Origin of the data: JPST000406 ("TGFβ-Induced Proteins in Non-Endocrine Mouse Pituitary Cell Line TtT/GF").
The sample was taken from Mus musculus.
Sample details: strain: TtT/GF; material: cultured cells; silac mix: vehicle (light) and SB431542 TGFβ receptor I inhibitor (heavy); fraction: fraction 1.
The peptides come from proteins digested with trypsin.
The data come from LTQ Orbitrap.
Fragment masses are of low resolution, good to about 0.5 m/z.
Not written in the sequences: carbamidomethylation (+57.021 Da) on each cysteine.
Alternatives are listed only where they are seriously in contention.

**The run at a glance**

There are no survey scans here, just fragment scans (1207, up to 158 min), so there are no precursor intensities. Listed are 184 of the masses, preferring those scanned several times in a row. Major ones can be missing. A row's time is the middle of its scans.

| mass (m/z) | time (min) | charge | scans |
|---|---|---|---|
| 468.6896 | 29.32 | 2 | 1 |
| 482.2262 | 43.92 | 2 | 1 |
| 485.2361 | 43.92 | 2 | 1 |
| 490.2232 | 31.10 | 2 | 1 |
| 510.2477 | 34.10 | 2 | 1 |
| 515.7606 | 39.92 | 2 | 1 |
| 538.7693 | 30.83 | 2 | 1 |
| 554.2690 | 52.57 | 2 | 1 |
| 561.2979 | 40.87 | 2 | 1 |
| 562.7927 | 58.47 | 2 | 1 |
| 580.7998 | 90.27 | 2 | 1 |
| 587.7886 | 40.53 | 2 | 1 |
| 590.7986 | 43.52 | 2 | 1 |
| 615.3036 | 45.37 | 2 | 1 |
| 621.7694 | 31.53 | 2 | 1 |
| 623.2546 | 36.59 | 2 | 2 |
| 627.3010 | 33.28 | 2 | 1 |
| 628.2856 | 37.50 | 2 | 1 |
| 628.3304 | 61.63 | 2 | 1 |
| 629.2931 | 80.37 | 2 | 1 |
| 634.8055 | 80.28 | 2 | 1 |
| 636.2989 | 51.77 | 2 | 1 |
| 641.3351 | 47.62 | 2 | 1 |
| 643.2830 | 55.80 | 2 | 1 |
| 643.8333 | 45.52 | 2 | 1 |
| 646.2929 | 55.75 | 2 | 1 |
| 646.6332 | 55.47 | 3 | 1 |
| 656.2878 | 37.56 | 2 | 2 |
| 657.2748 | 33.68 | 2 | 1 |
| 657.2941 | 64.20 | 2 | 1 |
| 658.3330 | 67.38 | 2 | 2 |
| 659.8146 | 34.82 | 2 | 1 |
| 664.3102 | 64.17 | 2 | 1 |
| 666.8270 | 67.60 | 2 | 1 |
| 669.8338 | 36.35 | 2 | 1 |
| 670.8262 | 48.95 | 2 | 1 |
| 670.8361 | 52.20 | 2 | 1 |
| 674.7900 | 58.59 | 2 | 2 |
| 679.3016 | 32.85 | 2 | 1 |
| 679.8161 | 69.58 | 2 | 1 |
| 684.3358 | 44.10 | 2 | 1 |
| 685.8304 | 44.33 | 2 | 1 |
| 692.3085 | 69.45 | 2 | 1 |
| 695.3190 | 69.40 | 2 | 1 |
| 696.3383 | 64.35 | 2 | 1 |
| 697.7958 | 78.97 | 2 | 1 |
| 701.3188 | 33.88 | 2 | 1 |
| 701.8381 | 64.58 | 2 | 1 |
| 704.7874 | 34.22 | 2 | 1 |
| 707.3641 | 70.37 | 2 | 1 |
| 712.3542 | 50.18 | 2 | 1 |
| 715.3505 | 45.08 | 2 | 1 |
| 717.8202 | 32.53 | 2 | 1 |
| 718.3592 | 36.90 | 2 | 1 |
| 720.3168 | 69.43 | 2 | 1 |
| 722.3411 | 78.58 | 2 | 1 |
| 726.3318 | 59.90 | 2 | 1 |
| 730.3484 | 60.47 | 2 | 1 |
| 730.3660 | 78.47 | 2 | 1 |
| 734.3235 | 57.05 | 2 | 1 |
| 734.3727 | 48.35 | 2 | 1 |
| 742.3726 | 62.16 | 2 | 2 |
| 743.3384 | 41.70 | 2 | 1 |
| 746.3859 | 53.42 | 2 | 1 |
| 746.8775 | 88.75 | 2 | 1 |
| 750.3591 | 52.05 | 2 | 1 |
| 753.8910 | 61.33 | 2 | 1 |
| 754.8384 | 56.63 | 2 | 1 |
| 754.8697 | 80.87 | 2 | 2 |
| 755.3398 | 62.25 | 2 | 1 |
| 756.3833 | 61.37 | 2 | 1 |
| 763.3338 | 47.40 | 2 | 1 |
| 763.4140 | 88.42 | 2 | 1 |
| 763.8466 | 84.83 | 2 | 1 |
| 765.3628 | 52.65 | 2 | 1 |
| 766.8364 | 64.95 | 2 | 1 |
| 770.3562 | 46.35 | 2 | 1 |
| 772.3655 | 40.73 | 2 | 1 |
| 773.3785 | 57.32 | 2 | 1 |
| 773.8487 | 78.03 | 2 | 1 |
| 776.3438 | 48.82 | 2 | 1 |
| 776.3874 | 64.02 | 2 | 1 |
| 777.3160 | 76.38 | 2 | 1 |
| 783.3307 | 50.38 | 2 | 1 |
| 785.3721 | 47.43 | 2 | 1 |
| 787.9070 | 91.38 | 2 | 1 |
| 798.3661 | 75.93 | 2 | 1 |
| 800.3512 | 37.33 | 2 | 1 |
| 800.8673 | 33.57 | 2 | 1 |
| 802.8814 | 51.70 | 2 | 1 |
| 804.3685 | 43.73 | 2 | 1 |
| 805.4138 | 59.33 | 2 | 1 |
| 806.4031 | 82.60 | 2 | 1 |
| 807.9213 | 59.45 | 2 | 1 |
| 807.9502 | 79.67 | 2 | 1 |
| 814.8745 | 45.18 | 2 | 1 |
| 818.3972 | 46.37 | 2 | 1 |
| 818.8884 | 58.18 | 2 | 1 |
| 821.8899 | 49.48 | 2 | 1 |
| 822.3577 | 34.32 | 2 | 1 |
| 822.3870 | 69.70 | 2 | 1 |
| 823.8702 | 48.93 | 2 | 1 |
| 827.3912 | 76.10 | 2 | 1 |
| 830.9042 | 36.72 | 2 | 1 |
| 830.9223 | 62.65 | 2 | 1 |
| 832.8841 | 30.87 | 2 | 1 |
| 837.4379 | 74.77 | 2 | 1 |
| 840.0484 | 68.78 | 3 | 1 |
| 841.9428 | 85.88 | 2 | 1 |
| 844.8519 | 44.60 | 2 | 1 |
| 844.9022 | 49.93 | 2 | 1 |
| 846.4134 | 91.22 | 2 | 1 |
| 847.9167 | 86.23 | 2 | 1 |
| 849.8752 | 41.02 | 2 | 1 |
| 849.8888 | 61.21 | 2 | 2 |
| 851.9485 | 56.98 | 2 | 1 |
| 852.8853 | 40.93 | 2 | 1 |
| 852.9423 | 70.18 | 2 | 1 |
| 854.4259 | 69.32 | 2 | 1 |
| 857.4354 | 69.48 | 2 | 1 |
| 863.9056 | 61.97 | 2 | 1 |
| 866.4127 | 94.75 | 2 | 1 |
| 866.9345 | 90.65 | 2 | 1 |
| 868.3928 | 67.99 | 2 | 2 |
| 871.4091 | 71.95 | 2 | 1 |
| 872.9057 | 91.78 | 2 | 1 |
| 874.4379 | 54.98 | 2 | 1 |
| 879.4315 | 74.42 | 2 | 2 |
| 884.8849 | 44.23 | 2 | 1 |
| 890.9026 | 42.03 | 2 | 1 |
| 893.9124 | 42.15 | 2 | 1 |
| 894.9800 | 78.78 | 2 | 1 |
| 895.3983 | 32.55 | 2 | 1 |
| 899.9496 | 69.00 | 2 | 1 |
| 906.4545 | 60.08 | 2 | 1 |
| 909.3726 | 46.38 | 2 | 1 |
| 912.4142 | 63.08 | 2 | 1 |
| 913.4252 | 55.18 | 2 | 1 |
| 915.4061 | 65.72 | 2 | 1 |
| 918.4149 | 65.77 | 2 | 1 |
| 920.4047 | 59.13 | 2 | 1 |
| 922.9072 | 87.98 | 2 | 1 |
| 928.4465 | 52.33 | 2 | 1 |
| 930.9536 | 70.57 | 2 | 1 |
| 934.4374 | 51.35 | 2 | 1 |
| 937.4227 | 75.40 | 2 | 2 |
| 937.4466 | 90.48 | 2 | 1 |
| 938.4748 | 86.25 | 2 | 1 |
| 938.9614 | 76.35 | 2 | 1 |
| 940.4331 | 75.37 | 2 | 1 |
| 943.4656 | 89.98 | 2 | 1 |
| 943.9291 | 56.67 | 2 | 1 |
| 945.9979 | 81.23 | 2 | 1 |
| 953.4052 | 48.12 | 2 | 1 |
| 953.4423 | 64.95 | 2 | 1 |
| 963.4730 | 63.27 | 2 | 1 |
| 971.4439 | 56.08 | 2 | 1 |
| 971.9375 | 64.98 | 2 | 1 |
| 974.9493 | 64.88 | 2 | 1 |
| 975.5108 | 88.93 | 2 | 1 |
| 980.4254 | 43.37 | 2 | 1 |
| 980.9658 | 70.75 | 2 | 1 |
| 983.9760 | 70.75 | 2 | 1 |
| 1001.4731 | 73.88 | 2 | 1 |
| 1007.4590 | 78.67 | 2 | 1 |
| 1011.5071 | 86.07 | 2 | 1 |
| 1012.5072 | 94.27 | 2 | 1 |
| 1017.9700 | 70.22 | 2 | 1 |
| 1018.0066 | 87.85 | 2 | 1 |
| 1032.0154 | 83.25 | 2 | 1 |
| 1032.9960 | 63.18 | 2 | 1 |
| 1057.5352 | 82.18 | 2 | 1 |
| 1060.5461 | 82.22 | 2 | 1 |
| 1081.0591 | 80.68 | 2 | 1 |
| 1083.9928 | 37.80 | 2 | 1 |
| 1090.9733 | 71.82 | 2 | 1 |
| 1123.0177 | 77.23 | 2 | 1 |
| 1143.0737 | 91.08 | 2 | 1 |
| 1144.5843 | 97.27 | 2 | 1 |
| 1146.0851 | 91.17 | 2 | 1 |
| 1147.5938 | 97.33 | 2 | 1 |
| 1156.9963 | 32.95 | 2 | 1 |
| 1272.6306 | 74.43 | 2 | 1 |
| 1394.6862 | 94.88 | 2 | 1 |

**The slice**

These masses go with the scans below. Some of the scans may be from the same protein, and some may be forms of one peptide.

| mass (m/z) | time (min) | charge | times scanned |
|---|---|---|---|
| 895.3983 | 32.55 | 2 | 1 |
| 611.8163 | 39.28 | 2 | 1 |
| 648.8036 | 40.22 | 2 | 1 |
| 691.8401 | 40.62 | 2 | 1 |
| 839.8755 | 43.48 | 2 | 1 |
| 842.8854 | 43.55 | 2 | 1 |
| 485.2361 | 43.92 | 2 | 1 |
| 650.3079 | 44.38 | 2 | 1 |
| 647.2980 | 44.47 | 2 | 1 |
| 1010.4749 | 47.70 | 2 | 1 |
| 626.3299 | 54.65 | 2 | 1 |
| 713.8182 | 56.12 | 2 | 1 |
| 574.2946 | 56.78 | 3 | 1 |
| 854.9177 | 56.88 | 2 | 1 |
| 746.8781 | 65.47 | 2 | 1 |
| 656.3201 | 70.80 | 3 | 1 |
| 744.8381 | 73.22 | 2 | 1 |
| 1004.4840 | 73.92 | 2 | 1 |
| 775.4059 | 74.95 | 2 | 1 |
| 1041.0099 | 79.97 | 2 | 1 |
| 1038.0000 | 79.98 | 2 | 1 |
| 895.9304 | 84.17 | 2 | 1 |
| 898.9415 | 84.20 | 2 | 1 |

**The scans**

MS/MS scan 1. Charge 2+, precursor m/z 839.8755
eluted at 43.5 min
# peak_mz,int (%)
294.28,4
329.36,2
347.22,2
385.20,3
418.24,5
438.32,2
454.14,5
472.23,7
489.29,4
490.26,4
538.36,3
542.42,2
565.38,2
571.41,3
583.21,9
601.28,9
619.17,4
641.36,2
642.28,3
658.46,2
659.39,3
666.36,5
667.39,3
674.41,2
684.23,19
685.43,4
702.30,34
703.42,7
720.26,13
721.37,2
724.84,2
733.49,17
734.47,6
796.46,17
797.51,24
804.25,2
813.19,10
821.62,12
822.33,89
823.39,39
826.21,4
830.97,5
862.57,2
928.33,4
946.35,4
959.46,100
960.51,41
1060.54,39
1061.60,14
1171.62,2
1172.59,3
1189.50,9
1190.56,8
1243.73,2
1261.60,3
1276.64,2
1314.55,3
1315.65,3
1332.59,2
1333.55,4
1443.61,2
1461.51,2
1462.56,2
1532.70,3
Rank 1: ETDGSETPEPFAAEAK
Certainty: 0.99
Competing matches: none close
Source protein: Staphylococcal nuclease domain-containing protein 1 (Snd1, Q78PY7)
Interpreted peaks: 959.46 = y9 | 960.51 = y9 M+1 | 1060.54 = y10 | 702.30 = b7-H2O | 733.49 = y7 | 1061.60 = y10 M+1 | 720.26 = b7 | 601.28 = b6-H2O | 1189.50 = y11 | 703.42 = b7-H2O M+1 | 734.47 = y7 M+1 | 418.24 = y4 | 830.97 = precursor-H2O^2+ | 928.33 = b9-H2O | 619.17 = b6 | 1333.55 = y13 | 490.26 = b5 | 946.35 = b9 | 489.29 = y5 | 1314.55 = b13-H2O | 1261.60 = b12 | 385.20 = b4-H2O | 1443.61 = b14-H2O | 724.84 = y14^2+ | 1461.51 = b14 | 1332.59 = b13 | 347.22 = y3 | 721.37 = b7 M+1 | 1276.64 = y12 | 1462.56 = b14 M+1 | 1171.62 = y11-H2O

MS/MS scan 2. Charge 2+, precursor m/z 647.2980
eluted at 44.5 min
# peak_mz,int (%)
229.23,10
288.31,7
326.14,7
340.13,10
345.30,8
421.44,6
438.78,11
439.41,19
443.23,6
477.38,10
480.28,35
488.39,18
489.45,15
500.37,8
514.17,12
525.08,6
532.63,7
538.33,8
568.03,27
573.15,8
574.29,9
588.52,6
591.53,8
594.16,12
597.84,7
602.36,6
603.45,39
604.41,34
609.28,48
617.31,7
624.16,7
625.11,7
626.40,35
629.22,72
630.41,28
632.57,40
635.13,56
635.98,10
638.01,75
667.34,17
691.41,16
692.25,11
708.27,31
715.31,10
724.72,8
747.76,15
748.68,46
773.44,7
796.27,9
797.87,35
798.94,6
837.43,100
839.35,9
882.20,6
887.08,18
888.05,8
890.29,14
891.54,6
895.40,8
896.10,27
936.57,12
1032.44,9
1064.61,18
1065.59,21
Rank 1: EVEVEVESMDK
Certainty: 0.99
Competing matches: none close
Source protein: Staphylococcal nuclease domain-containing protein 1 (Snd1, Q78PY7)
Interpreted peaks: 837.43 = y7 | 638.01 = precursor-H2O^2+ | 609.28 = y5 | 480.28 = y4 | 708.27 = y6 | 1065.59 = y9 | 439.41 = b4-H2O | 667.34 = b6-H2O | 936.57 = y8 | 340.13 = b3-H2O | 229.23 = b2 | 1032.44 = b9

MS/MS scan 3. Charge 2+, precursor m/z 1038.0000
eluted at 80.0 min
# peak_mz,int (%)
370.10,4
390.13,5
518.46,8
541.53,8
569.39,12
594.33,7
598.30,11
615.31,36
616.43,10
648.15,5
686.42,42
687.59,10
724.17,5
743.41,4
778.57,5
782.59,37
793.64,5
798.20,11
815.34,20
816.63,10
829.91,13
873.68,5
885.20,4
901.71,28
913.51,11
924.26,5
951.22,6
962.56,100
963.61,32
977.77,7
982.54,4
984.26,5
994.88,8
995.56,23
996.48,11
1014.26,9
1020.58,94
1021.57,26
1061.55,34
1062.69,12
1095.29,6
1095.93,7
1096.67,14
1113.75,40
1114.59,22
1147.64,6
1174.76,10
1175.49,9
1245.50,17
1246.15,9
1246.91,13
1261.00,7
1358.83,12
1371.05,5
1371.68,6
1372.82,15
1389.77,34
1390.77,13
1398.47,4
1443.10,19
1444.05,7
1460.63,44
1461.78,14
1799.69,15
Rank 1: AEDNADTLALVFEAPNQEK
Certainty: 0.99
Competing matches: none close
Source protein: Proliferating cell nuclear antigen (Pcna, P17918)
Interpreted peaks: 962.56 = y8 | 1460.63 = b14 | 686.42 = y6 | 1113.75 = b11 | 615.31 = y5 | 1061.55 = y9 | 1389.77 = b13 | 963.61 = y8 M+1 | 1114.59 = b11 M+1 | 815.34 = y7 | 1245.50 = y11 | 1799.69 = b17 | 1096.67 = b11-NH3 | 1461.78 = b14 M+1 | 1390.77 = b13 M+1 | 1358.83 = y12 | 1062.69 = y9 M+1 | 598.30 = b6-H2O or y5-NH3 | 1174.76 = y10 | 687.59 = y6 M+1 | 1014.26 = b10 | 518.46 = y4 | 1371.68 = b13-H2O

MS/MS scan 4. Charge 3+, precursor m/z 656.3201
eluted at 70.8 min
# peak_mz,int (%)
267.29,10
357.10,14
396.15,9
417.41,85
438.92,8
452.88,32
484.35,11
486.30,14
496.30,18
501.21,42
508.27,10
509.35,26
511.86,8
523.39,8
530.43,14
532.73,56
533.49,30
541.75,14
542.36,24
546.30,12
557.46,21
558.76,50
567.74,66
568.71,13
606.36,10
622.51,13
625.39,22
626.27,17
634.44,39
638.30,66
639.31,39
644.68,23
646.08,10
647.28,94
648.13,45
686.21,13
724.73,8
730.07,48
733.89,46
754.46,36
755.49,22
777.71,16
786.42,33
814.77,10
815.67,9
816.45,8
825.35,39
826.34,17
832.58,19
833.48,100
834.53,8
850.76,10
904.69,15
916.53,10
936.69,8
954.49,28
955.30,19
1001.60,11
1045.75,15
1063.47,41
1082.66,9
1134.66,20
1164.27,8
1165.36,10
Rank 1: DATNVGDEGGFAPNILENK[Label:13C(6)]
Certainty: 0.99
Competing matches: none close
Source protein: Alpha-enolase (Eno1, P17182)
Interpreted peaks: 833.48 = y7 | 417.41 = y7^2+ | 567.74 = b12^2+ | 558.76 = b12-H2O^2+ | 730.07 = b15^2+ | 733.89 = y14^2+ | 501.21 = b5 | 1063.47 = b11 | 786.42 = b16^2+ | 452.88 = y8^2+ | 509.35 = y4 | 1134.66 = b12 | 904.69 = y8 | 622.51 = y5 | 916.53 = b10 | 850.76 = b17^2+ | 267.29 = y2 | 396.15 = y3 | 523.39 = b11-H2O^2+ | 724.73 = y14-H2O^2+ | 834.53 = y7 M+1

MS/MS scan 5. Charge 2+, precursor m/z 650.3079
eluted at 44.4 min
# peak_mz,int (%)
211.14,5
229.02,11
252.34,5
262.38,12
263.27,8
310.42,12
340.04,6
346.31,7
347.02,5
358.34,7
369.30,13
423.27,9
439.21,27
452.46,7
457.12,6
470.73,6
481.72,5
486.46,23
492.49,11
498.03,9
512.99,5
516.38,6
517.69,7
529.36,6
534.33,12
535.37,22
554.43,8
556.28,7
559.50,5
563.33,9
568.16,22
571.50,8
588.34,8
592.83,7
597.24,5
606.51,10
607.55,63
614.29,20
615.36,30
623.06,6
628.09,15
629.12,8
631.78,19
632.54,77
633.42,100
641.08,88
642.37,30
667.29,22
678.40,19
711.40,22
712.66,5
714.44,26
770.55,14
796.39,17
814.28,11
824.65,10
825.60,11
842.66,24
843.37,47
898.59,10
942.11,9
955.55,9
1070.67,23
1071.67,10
Against scan 2, the neutral mass is about 6.02 Da heavier. Recurring here: that scan's b2. Shifted by that mass: scan 2's y4 to 486.46, y5 to 615.36, y6 to 714.44, y7 to 843.37.
Rank 1: EVEVEVESMDK[Label:13C(6)]
Certainty: 0.99
Competing matches: none close
Source protein: Staphylococcal nuclease domain-containing protein 1 (Snd1, Q78PY7)
Interpreted peaks: 641.08 = precursor-H2O^2+ | 843.37 = y7 | 615.36 = y5 | 439.21 = b4-H2O | 714.44 = y6 | 486.46 = y4 | 667.29 = b6-H2O | 796.39 = b7-H2O | 814.28 = b7 | 229.02 = b2 | 358.34 = b3 | 457.12 = b4 | 340.04 = b3-H2O | 211.14 = b2-H2O | 597.24 = y5-H2O

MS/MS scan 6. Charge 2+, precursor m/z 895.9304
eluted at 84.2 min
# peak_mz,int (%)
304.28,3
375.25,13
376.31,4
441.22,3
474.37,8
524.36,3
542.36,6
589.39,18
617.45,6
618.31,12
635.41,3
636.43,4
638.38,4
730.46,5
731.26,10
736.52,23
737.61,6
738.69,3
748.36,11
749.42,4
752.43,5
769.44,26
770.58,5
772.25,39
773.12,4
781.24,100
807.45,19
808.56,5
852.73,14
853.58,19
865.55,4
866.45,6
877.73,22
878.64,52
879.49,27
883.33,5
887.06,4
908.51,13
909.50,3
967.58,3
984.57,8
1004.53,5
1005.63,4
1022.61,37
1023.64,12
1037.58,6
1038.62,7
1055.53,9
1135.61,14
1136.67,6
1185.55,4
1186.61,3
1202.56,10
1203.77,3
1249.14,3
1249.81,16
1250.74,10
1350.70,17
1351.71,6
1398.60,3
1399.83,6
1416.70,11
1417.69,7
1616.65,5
Rank 1: DDPLTNLNTAFDVAER
Certainty: 0.99
Competing matches: none close
Source protein: Alpha-actinin-1 (Actn1, Q7TPR4)
Interpreted peaks: 781.24 = y14^2+ | 772.25 = y14-H2O^2+ | 1022.61 = y9 | 769.44 = b7 | 736.52 = y6 | 807.45 = y7 | 589.39 = y5 | 1350.70 = y12 | 1249.81 = y11 | 1135.61 = y10 | 908.51 = y8 | 375.25 = y3 | 1023.64 = y9 M+1 | 1416.70 = b13 | 1250.74 = y11 M+1 | 1202.56 = b11 | 1055.53 = b10 | 984.57 = b9 | 474.37 = y4 | 1038.62 = b10-NH3 | 1417.69 = b13 M+1 | 1399.83 = b13-NH3 | 1136.67 = y10 M+1 | 1351.71 = y12 M+1 | 1037.58 = b10-H2O | 542.36 = b5 | 866.45 = b8-NH3 | 737.61 = y6 M+1 | 752.43 = b7-NH3 | 1004.53 = y9-H2O | 808.56 = y7 M+1 | 770.58 = b7 M+1 | 883.33 = b8 | 1616.65 = b15 | 376.31 = y3 M+1 | 638.38 = b6-H2O | 1005.63 = y9-H2O M+1 | 1185.55 = b11-NH3 | 865.55 = b8-H2O | 887.06 = precursor-H2O^2+ | 1398.60 = b13-H2O | 967.58 = b9-NH3 | 441.22 = b4 | 304.28 = y2 | 909.50 = y8 M+1 | 524.36 = b5-H2O | 1186.61 = b11-NH3 M+1

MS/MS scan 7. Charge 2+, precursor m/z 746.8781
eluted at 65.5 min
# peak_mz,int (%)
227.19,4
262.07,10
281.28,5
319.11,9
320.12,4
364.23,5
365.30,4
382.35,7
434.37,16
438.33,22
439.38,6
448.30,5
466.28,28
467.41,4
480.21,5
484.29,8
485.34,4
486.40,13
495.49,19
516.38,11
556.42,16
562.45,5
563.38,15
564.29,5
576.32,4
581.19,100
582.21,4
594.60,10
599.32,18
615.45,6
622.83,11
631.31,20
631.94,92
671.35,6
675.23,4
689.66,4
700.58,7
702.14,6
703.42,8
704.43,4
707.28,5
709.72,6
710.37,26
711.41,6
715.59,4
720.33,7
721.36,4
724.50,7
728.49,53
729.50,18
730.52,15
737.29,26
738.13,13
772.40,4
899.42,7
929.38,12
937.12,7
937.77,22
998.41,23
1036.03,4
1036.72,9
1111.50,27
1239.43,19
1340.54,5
Rank 1: DDPEVDDLVLQTK[Label:13C(6)]
Certainty: 0.99
Competing matches: none close
Source protein: Tyrosine-protein kinase BAZ1B (Baz1b, Q9Z277)
Interpreted peaks: 631.94 = y11^2+ | 1111.50 = b10 | 998.41 = b9 | 937.77 = y8 | 495.49 = y4 | 1239.43 = b11 | 556.42 = b5 | 594.60 = y5 | 1036.72 = y9 | 899.42 = b8 | 382.35 = y3 | 671.35 = b6 | 1340.54 = b12 | 364.23 = y3-H2O | 576.32 = y5-H2O

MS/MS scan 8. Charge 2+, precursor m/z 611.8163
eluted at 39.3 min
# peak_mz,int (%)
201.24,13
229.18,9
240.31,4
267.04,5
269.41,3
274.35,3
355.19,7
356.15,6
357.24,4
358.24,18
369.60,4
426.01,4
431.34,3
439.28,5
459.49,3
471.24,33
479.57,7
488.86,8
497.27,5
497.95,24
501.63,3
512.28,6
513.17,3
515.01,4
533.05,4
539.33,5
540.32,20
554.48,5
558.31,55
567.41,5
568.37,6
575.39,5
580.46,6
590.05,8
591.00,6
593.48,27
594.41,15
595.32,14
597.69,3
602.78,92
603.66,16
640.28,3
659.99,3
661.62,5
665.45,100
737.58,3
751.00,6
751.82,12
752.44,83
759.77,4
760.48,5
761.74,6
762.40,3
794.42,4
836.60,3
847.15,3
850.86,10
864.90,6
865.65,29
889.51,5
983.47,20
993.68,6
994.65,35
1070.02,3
Rank 1: DIELSPEAQSK[Label:13C(6)]
Certainty: 0.99
Competing matches: none close
Source protein: Monofunctional C1-tetrahydrofolate synthase, mitochondrial (Mthfd1l, Q3V3R1)
Interpreted peaks: 665.45 = y6 | 602.78 = precursor-H2O^2+ | 752.44 = y7 | 558.31 = b5 | 994.65 = y9 | 471.24 = b4 | 865.65 = y8 | 497.95 = y9^2+ | 540.32 = b5-H2O | 983.47 = b9 | 358.24 = b3 | 201.24 = a2 | 229.18 = b2 | 488.86 = y9-H2O^2+ | 568.37 = y5 | 439.28 = y4 | 554.48 = y10^2+ | 240.31 = y2

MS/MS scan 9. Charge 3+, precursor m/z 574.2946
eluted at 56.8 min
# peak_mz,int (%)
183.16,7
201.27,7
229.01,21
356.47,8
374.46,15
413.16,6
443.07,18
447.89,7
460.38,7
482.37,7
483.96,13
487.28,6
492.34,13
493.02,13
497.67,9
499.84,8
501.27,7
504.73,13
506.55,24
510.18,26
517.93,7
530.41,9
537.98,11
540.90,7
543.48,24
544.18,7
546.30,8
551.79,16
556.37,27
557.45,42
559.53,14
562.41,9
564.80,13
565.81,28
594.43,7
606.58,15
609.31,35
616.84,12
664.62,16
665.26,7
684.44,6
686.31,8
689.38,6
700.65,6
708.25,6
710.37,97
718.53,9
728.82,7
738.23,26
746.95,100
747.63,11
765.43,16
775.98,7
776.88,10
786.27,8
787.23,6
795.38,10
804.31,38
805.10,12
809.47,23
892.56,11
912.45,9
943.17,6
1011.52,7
Rank 1: IDDDK[Label:13C(6)]DGFVTVDELK[Label:13C(6)]
Certainty: 0.99
Competing matches: none close
Source protein: Calumenin (Calu, O35887)
Interpreted peaks: 746.95 = y13^2+ | 710.37 = y6 | 804.31 = y14^2+ | 609.31 = y5 | 510.18 = y4 | 506.55 = b9^2+ | 809.47 = y7 | 229.01 = b2 | 765.43 = b7 | 606.58 = b11^2+ | 564.80 = y10^2+ | 912.45 = b8 | 775.98 = b14-H2O^2+ | 1011.52 = b9 | 708.25 = b6 | 689.38 = y12^2+

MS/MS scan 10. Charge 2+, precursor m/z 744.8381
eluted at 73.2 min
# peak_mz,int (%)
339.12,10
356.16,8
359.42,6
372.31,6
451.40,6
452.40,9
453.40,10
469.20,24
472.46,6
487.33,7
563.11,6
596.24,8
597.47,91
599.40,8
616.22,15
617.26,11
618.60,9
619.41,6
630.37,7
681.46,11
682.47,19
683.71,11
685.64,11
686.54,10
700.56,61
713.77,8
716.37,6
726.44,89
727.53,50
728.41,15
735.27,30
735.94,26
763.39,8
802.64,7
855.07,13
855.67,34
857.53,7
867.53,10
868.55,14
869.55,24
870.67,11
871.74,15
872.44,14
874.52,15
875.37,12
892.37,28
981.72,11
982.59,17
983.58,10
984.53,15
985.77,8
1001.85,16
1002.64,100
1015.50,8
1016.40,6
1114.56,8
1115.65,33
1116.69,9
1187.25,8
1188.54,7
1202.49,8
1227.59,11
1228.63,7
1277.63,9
Rank 1: DNGSIFEEPFDGR[Label:13C(6)]
Certainty: 0.99
Competing matches: none close
Source protein: Scavenger receptor class A member 5 (Scara5, Q8K299)
Interpreted peaks: 1002.64 = y8 | 597.47 = y5 | 726.44 = y6 | 727.53 = y6 M+1 | 855.67 = y7 | 1115.65 = y9 | 892.37 = b8 | 735.94 = precursor-H2O^2+ | 469.20 = b5-H2O | 984.53 = y8-H2O | 616.22 = b6-H2O | 874.52 = b8-H2O | 1116.69 = y9 M+1 | 763.39 = b7 | 1202.49 = y10 | 356.16 = b4-H2O | 630.37 = y11^2+ | 487.33 = b5

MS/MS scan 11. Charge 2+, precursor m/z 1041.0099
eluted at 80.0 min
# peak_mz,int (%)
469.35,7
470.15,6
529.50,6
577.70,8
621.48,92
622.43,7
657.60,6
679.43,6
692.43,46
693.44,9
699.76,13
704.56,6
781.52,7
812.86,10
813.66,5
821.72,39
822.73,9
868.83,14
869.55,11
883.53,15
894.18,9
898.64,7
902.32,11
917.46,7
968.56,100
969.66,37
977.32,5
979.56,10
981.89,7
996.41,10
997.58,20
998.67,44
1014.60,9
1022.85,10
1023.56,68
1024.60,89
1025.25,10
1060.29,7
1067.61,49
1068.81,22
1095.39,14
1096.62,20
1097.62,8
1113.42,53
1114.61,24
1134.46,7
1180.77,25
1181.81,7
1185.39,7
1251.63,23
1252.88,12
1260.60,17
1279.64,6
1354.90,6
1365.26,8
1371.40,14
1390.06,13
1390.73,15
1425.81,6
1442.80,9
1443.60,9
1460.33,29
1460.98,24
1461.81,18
Against scan 3, this peptide measures about 6.02 Da heavier. Shared peaks include that scan's b10, b11 and b14. Moved by the same mass: scan 3's y5 to 621.48, y6 to 692.43, y7 to 821.72, y8 to 968.56, y9 to 1067.61.
Rank 1: AEDNADTLALVFEAPNQEK[Label:13C(6)]
Certainty: 0.90
Competing matches: none close
Source protein: Proliferating cell nuclear antigen (Pcna, P17918)
Interpreted peaks: 968.56 = y8 | 621.48 = y5 | 1113.42 = b11 | 1067.61 = y9 | 692.43 = y6 | 821.72 = y7 | 969.66 = y8 M+1 | 1180.77 = y10 | 1114.61 = b11 M+1 | 1460.98 = b14 | 1251.63 = y11 | 1068.81 = y9 M+1 | 1096.62 = b11-NH3 | 997.58 = b10-NH3 | 1461.81 = b14 M+1 | 1260.60 = b12 | 883.53 = b9-H2O or y16^2+ | 996.41 = b10-H2O or y18-H2O^2+ | 822.73 = y7 M+1 | 1014.60 = b10 | 693.44 = y6 M+1 | 1443.60 = b14-NH3 | 1442.80 = b14-H2O | 1097.62 = b11-NH3 M+1 | 1181.81 = y10 M+1 | 622.43 = y5 M+1

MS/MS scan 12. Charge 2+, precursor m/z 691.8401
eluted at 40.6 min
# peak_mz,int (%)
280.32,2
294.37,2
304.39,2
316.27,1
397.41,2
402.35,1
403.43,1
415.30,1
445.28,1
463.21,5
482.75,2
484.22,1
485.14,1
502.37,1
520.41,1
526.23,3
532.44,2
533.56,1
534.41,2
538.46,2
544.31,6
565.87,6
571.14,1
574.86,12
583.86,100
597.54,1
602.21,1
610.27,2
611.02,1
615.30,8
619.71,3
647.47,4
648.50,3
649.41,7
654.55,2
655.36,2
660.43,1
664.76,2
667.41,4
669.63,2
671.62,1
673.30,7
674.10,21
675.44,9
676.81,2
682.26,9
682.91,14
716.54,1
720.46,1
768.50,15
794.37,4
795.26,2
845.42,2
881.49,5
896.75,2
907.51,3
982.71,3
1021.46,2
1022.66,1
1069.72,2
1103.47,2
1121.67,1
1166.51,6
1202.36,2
Rank 1: TDPSTLTEEEVR[Label:13C(6)]
Certainty: 0.99
Competing matches: none close
Source protein: Monofunctional C1-tetrahydrofolate synthase, mitochondrial (Mthfd1l, Q3V3R1)
Interpreted peaks: 583.86 = y10^2+ | 768.50 = y6 | 682.91 = precursor-H2O^2+ | 574.86 = y10-H2O^2+ | 615.30 = b6 | 649.41 = y5-H2O | 1166.51 = y10 | 881.49 = y7 | 667.41 = y5 | 982.71 = y8 | 538.46 = y4

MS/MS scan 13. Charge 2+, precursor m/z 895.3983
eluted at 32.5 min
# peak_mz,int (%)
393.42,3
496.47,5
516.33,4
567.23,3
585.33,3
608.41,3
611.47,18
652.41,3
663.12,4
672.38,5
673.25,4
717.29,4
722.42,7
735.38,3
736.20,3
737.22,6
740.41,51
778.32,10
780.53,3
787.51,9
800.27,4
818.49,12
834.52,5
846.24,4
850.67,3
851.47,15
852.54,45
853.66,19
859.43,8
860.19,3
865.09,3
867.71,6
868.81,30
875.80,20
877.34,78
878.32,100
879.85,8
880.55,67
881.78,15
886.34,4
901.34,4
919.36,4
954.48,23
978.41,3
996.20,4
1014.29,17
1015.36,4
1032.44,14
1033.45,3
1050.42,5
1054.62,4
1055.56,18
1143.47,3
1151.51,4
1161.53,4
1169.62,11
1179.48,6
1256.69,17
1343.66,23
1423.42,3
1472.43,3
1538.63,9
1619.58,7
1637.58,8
Rank 1: ESTESSNTTIEDEDVK[Label:13C(6)]
Certainty: 0.99
Competing matches: none close
Source protein: Calcium/calmodulin-dependent protein kinase type II subunit delta (Camk2d, Q6PHZ2)
Interpreted peaks: 740.41 = y6 | 954.48 = y8 | 1343.66 = y12 | 611.47 = y5 | 1055.56 = y9 | 1256.69 = y11 | 1032.44 = b10-H2O | 818.49 = b8-H2O | 1169.62 = y10 | 778.32 = y14-H2O^2+ | 1538.63 = b14 | 787.51 = y14^2+ | 1637.58 = b15 | 722.42 = y6-H2O | 1179.48 = b11 | 672.38 = y12^2+ | 1050.42 = b10 | 919.36 = b9-H2O | 1161.53 = b11-H2O | 516.33 = b5-H2O | 717.29 = b7-H2O | 585.33 = y10^2+ | 735.38 = b7

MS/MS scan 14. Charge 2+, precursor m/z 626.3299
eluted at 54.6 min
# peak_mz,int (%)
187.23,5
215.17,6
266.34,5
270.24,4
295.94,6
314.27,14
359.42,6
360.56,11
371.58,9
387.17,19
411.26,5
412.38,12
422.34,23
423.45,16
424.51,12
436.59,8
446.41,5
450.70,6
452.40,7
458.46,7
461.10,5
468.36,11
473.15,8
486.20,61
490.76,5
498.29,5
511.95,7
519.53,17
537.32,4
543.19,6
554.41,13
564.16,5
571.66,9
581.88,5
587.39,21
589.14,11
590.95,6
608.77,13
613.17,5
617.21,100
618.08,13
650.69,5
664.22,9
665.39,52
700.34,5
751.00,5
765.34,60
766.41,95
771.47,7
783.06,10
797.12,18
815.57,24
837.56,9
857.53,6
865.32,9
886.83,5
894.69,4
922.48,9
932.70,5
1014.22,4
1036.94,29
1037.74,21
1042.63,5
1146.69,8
Rank 1: DVDGVTDINLGK[Label:13C(6)]
Certainty: 0.99
Competing matches: none close
Source protein: Monofunctional C1-tetrahydrofolate synthase, mitochondrial (Mthfd1l, Q3V3R1)
Interpreted peaks: 617.21 = precursor-H2O^2+ | 766.41 = y7 | 486.20 = b5 | 665.39 = y6 | 587.39 = b6 | 387.17 = b4 | 519.53 = y10^2+ | 468.36 = b5-H2O | 922.48 = y9 | 215.17 = b2 | 187.23 = a2 | 1042.63 = b10

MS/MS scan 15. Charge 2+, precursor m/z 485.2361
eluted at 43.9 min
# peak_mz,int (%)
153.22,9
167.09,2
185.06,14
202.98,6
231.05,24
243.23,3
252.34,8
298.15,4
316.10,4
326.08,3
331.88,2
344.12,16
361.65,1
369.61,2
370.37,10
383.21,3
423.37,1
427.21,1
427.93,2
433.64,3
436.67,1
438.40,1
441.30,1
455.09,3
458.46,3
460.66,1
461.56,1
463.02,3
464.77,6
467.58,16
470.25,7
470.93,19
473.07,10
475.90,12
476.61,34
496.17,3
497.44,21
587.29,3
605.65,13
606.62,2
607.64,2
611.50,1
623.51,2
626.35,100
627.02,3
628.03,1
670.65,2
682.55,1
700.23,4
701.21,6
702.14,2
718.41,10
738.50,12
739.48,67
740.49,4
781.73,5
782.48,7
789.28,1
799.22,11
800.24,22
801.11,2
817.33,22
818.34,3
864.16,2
Rank 1: DDIENMVK[Label:13C(6)]
Certainty: 0.99
Competing matches: none close
Source protein: Stress-70 protein, mitochondrial (Hspa9, P38647)
Interpreted peaks: 626.35 = y5 | 739.48 = y6 | 476.61 = precursor-H2O^2+ | 231.05 = b2 | 800.24 = b7-NH3 | 817.33 = b7 | 497.44 = y4 | 344.12 = b3 | 799.22 = b7-H2O | 370.37 = y6^2+ | 473.07 = b4 | 718.41 = b6 | 153.22 = y1 | 252.34 = y2 | 701.21 = b6-NH3 | 202.98 = a2 | 316.10 = a3 | 700.23 = b6-H2O | 740.49 = y6 M+1 | 455.09 = b4-H2O | 383.21 = y3 | 326.08 = b3-H2O | 587.29 = b5 | 818.34 = b7 M+1 | 702.14 = b6-NH3 M+1 | 801.11 = b7-NH3 M+1

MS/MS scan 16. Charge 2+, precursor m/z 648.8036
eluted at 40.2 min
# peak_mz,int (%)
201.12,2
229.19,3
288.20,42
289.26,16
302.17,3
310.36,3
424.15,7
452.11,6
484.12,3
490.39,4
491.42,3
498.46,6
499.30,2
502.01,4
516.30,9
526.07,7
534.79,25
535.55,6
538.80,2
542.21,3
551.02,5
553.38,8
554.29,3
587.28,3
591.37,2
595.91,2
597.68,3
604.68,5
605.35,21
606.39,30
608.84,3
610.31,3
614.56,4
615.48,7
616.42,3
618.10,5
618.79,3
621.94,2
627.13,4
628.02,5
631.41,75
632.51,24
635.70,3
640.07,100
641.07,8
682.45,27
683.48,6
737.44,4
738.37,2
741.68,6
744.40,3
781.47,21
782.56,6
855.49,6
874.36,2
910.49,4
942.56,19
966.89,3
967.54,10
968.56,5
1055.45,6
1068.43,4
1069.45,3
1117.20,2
Rank 1: DLTGEVEENER[Label:13C(6)]
Certainty: 0.99
Competing matches: none close
Source protein: Synergin gamma (Synrg, Q5SV85)
Interpreted peaks: 640.07 = precursor-H2O^2+ | 682.45 = y5 | 534.79 = y9^2+ | 781.47 = y6 | 967.54 = y8 | 516.30 = b5 | 553.38 = y4 | 615.48 = b6 | 782.56 = y6 M+1 | 683.48 = y5 M+1 | 855.49 = b8-H2O | 968.56 = y8 M+1 | 910.49 = y7 | 616.42 = b6 M+1 | 744.40 = b7 | 554.29 = y4 M+1 | 310.36 = y2 | 302.17 = a3 | 229.19 = b2 | 591.37 = y10^2+ | 201.12 = a2

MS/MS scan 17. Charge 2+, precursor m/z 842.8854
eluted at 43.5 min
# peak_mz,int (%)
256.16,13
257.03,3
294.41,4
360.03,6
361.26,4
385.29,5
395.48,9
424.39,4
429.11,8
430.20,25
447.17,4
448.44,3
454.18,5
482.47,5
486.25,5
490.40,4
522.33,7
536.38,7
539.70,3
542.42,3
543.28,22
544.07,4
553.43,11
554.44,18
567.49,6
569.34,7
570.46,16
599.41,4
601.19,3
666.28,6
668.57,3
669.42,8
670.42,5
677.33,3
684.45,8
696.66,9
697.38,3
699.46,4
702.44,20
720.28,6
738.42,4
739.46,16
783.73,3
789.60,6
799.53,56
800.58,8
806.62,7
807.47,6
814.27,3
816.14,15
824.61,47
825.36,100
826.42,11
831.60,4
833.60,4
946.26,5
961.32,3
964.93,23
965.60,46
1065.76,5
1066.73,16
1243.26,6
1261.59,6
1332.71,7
Compared with scan 1, this peptide measures about 6.02 Da heavier. Shared peaks include scan 1's b5, b7, b9, b12 and b13. Moved by the same mass: that scan's y4 to 424.39, y7 to 739.46, y9 to 965.60, y10 to 1066.73.
Rank 1: ETDGSETPEPFAAEAK[Label:13C(6)]
Certainty: 0.90
Competing matches: none close
Source protein: Staphylococcal nuclease domain-containing protein 1 (Snd1, Q78PY7)
Interpreted peaks: 799.53 = b8-H2O | 965.60 = y9 | 702.44 = b7-H2O | 739.46 = y7 | 1066.73 = y10 | 800.58 = b8-H2O M+1 | 1332.71 = b13 | 720.28 = b7 | 1261.59 = b12 | 946.26 = b9 | 385.29 = b4-H2O | 490.40 = b5 | 424.39 = y4 | 601.19 = b6-H2O

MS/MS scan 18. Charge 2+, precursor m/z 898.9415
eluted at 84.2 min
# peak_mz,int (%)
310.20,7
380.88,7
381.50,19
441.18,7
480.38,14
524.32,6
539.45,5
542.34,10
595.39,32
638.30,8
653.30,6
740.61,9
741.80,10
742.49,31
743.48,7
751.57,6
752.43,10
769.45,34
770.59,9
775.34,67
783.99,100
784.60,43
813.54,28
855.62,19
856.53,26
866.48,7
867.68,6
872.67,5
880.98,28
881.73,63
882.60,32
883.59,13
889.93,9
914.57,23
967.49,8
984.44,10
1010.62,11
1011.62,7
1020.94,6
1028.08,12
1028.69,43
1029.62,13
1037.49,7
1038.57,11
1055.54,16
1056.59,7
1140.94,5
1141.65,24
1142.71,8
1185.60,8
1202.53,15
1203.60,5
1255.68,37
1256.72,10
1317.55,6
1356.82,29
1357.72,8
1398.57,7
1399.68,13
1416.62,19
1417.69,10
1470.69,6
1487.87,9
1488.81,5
Relative to scan 6, the neutral mass is about 6.02 Da heavier. The peaks in common include that scan's b4, b5, b7, b9, b10, b11 and b13. Shifted by that mass: scan 6's y3 to 381.50, y4 to 480.38, y5 to 595.39, y6 to 742.49, y7 to 813.54.
Rank 1: DDPLTNLNTAFDVAER[Label:13C(6)]
Certainty: 0.99
Competing matches: none close
Source protein: Alpha-actinin-1 (Actn1, Q7TPR4)
Interpreted peaks: 783.99 = y14^2+ | 1028.69 = y9 | 1255.68 = y11 | 769.45 = b7 | 595.39 = y5 | 742.49 = y6 | 1356.82 = y12 | 813.54 = y7 | 1141.65 = y10 | 914.57 = y8 | 381.50 = y3 | 1416.62 = b13 | 1055.54 = b10 | 1202.53 = b11 | 480.38 = y4 | 1399.68 = b13-NH3 | 1029.62 = y9 M+1 | 1010.62 = y9-H2O | 1038.57 = b10-NH3 | 984.44 = b9 | 1417.69 = b13 M+1 | 1256.72 = y11 M+1 | 752.43 = b7-NH3 | 542.34 = b5 | 889.93 = precursor-H2O^2+ | 1487.87 = b14 | 770.59 = b7 M+1 | 1357.72 = y12 M+1 | 1142.71 = y10 M+1 | 1185.60 = b11-NH3 | 967.49 = b9-NH3 | 638.30 = b6-H2O | 743.48 = y6 M+1 | 1056.59 = b10 M+1 | 866.48 = b8-NH3 | 441.18 = b4 | 1037.49 = b10-H2O | 1317.55 = b12 | 524.32 = b5-H2O | 1470.69 = b14-NH3 | 751.57 = b7-H2O | 1203.60 = b11 M+1 | 1488.81 = b14 M+1

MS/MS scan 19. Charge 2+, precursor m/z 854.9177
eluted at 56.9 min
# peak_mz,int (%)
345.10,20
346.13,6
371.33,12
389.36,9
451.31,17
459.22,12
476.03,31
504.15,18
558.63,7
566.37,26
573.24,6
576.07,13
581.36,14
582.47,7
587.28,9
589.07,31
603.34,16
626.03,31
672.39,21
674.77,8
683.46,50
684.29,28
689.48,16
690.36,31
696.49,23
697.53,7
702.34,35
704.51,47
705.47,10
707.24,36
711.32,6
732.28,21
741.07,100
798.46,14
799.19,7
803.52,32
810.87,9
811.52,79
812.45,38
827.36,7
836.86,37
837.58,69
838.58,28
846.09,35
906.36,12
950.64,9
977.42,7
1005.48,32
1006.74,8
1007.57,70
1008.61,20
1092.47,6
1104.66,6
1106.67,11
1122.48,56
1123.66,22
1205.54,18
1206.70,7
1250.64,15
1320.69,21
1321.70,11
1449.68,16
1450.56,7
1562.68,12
Relative to scan 9, the neutral mass is about 12.04 Da lighter. Shifted by that mass, divided by the ion's charge: scan 9's y12^2+ to 683.46, y13^2+ to 741.07, y14^2+ to 798.46.
Rank 1: IDDDKDGFVTVDELK
Certainty: 0.99
Competing matches: none close
Source protein: Calumenin (Calu, O35887)
Interpreted peaks: 741.07 = y13^2+ | 1007.57 = y9 | 1122.48 = y10 | 683.46 = y12^2+ | 704.51 = y6 | 846.09 = precursor-H2O^2+ | 702.34 = b6 | 1005.48 = b9 | 803.52 = y7 | 626.03 = y11^2+ | 476.03 = y8^2+ | 1123.66 = y10 M+1 | 1320.69 = b12 | 1008.61 = y9 M+1 | 1205.54 = b11 | 1449.68 = b13 | 603.34 = y5 | 1250.64 = y11 | 798.46 = y14^2+ | 371.33 = y3-H2O or b7-H2O^2+ | 906.36 = b8 | 459.22 = b4 | 1562.68 = b14 | 1106.67 = b10 | 1321.70 = b12 M+1 | 705.47 = y6 M+1 | 950.64 = y8 | 587.28 = b5 | 389.36 = y3 | 977.42 = a9 | 1206.70 = b11 M+1 | 1450.56 = b13 M+1 | 1104.66 = y10-H2O

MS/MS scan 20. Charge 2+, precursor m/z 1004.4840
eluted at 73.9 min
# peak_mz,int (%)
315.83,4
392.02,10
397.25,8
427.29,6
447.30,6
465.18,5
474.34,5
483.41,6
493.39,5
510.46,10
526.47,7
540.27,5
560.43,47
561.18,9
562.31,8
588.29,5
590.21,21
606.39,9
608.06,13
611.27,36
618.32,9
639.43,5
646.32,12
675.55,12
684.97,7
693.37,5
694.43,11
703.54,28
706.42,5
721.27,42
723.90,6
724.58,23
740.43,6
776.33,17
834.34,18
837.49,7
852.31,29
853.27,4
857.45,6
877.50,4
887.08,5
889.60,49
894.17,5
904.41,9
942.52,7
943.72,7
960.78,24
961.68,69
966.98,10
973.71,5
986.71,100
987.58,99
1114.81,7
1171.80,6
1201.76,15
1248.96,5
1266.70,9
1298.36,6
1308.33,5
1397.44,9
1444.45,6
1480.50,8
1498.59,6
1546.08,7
Rank 1: TVDFTQDSNYLLTGGQDK[Label:13C(6)]
Certainty: 0.99
Competing matches: none close
Source protein: Serine-threonine kinase receptor-associated protein (Strap, Q9Z1Z2)
Interpreted peaks: 611.27 = y6 | 724.58 = y7 | 1201.76 = y11 | 675.55 = b6-NH3 | 510.46 = y5 | 904.41 = y16^2+ | 1266.70 = b11-H2O | 1114.81 = y10 | 837.49 = y8 | 1171.80 = b10 | 493.39 = y5-NH3 | 706.42 = y7-H2O | 877.50 = b8-NH3

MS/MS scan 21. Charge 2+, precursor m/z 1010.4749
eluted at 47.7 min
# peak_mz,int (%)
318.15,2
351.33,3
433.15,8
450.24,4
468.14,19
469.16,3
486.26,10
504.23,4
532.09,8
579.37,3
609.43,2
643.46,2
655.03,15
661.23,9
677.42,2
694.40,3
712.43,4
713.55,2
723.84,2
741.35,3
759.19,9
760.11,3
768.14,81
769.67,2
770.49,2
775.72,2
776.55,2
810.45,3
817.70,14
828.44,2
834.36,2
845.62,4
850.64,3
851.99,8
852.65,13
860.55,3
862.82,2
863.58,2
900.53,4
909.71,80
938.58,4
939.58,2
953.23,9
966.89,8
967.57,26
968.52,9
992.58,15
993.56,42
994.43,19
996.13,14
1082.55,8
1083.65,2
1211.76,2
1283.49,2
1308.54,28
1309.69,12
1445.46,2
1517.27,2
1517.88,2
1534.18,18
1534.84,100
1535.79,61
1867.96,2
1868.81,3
Rank 1: DSPSVPEPEGSQSNDELVK[Label:13C(6)]
Certainty: 0.99
Competing matches: none close
Source protein: Condensin complex subunit 1 (Ncapd2, Q8K2Z4)
Interpreted peaks: 1534.84 = y14 | 768.14 = y14^2+ | 909.71 = y17^2+ | 1535.79 = y14 M+1 | 1308.54 = y12 | 967.57 = a10 | 468.14 = b5-H2O | 655.03 = y12^2+ | 817.70 = y15^2+ | 1309.69 = y12 M+1 | 486.26 = b5 | 759.19 = y14-H2O^2+ | 953.23 = y18^2+ | 851.99 = y16-H2O^2+ | 900.53 = y17-H2O^2+ | 712.43 = b7 | 810.45 = y7 | 694.40 = b7-H2O | 469.16 = b5-H2O M+1 | 1517.88 = y14-NH3 | 1867.96 = b18 | 609.43 = y5 | 713.55 = b7 M+1

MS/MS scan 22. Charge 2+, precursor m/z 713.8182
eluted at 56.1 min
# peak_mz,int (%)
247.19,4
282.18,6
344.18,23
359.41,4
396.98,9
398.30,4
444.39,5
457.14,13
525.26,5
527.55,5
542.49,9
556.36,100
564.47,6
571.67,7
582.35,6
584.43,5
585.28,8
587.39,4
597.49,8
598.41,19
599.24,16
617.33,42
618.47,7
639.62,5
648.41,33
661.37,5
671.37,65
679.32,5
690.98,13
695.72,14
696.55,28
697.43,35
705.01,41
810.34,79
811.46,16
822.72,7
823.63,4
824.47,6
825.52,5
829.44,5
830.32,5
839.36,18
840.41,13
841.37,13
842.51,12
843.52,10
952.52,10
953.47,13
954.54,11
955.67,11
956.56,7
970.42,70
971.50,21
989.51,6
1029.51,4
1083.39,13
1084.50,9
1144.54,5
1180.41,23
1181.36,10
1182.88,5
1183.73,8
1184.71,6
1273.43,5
Rank 1: DDILCPDCGK[Label:13C(6)]DI
Certainty: 0.99
Competing matches: none close
Source protein: Four and a half LIM domains protein 2 (Fhl2, O70433)
Interpreted peaks: 810.34 = y7 | 970.42 = y8 | 617.33 = b5 | 705.01 = precursor-H2O^2+ | 648.41 = b11^2+ | 1180.41 = b10 | 344.18 = b3 | 971.50 = y8 M+1 | 598.41 = y5 | 811.46 = y7 M+1 | 1083.39 = y9 | 457.14 = b4 | 953.47 = y8-NH3 | 952.52 = y8-H2O | 1181.36 = b10 M+1 | 1084.50 = y9 M+1 | 542.49 = y9^2+ | 618.47 = b5 M+1 | 989.51 = b8 | 829.44 = b7 | 247.19 = y2

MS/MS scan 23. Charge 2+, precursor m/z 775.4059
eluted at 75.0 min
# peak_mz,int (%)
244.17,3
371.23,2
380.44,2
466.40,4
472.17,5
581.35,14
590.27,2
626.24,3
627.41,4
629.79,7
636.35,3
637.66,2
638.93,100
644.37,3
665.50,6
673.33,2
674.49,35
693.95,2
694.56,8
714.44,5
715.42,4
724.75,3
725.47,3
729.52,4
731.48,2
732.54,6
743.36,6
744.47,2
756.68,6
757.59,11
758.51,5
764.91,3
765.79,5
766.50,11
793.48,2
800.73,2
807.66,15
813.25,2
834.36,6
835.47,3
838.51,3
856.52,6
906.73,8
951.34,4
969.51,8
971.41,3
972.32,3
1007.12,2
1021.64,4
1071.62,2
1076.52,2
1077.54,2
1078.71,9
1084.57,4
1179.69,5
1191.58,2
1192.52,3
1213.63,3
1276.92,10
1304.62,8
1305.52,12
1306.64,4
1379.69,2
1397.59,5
Rank 1: SDAPTGDVLLDEALK[Label:13C(6)]
Certainty: 0.99
Competing matches: none close
Source protein: Golgi phosphoprotein 3 (Golph3, Q9CRA5)
Interpreted peaks: 638.93 = y12^2+ | 674.49 = y13^2+ | 807.66 = y7 | 581.35 = y5 | 766.50 = precursor-H2O^2+ | 1276.92 = y12 | 1078.71 = y10 | 969.51 = b10 | 694.56 = y6 | 906.73 = y8 | 743.36 = b8 | 856.52 = b9 | 1397.59 = b14 | 472.17 = b5 | 1179.69 = y11 | 1084.57 = b11 | 1021.64 = y9 | 466.40 = y4 | 725.47 = b8-H2O | 838.51 = b9-H2O | 644.37 = b7 | 1213.63 = b12 | 626.24 = b7-H2O | 744.47 = b8 M+1 | 371.23 = b4 | 1379.69 = b14-H2O

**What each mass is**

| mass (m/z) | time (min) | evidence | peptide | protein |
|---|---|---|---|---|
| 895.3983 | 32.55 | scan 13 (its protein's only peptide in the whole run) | ESTESSNTTIEDEDVK[Label:13C(6)] | Camk2d (rests on one peptide) |
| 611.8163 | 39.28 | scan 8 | DIELSPEAQSK[Label:13C(6)] | Mthfd1l |
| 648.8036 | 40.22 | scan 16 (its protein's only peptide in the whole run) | DLTGEVEENER[Label:13C(6)] | Synrg (rests on one peptide) |
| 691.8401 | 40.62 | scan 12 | TDPSTLTEEEVR[Label:13C(6)] | Mthfd1l |
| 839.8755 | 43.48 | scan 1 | ETDGSETPEPFAAEAK | Snd1 |
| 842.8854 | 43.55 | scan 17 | ETDGSETPEPFAAEAK[Label:13C(6)] | Snd1 |
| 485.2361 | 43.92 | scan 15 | DDIENMVK[Label:13C(6)] | Hspa9 |
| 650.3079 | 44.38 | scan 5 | EVEVEVESMDK[Label:13C(6)] | Snd1 |
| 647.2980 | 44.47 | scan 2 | EVEVEVESMDK | Snd1 |
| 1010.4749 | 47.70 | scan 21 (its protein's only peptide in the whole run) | DSPSVPEPEGSQSNDELVK[Label:13C(6)] | Ncapd2 (rests on one peptide) |
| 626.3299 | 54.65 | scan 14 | DVDGVTDINLGK[Label:13C(6)] | Mthfd1l |
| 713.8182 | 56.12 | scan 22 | DDILCPDCGK[Label:13C(6)]DI | Fhl2 |
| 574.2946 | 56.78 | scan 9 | IDDDK[Label:13C(6)]DGFVTVDELK[Label:13C(6)] | Calu |
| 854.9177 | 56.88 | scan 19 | IDDDKDGFVTVDELK | Calu |
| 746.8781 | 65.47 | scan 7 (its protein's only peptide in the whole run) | DDPEVDDLVLQTK[Label:13C(6)] | Baz1b (rests on one peptide) |
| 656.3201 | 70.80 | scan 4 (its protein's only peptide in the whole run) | DATNVGDEGGFAPNILENK[Label:13C(6)] | Eno1 (rests on one peptide) |
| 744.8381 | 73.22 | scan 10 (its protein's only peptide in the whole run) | DNGSIFEEPFDGR[Label:13C(6)] | Scara5 (rests on one peptide) |
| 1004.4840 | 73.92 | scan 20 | TVDFTQDSNYLLTGGQDK[Label:13C(6)] | Strap |
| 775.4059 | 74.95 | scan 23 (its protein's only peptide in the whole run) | SDAPTGDVLLDEALK[Label:13C(6)] | Golph3 (rests on one peptide) |
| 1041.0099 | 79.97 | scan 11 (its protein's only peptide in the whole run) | AEDNADTLALVFEAPNQEK[Label:13C(6)] | Pcna (rests on one peptide) |
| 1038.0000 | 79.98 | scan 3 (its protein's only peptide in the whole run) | AEDNADTLALVFEAPNQEK | Pcna (rests on one peptide) |
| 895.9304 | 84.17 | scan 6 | DDPLTNLNTAFDVAER | Actn1 |
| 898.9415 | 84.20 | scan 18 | DDPLTNLNTAFDVAER[Label:13C(6)] | Actn1 |

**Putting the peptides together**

- Scans 1, 2, 5 and 17: 2 peptides of Staphylococcal nuclease domain-containing protein 1 (Snd1, Q78PY7). These scans cover residues 234-249 and 593-603 of its 910 residues.
- Scans 8, 12 and 14: 3 peptides of Monofunctional C1-tetrahydrofolate synthase, mitochondrial (Mthfd1l, Q3V3R1). These scans cover residues 177-188, 547-558 and 880-890 of its 977 residues.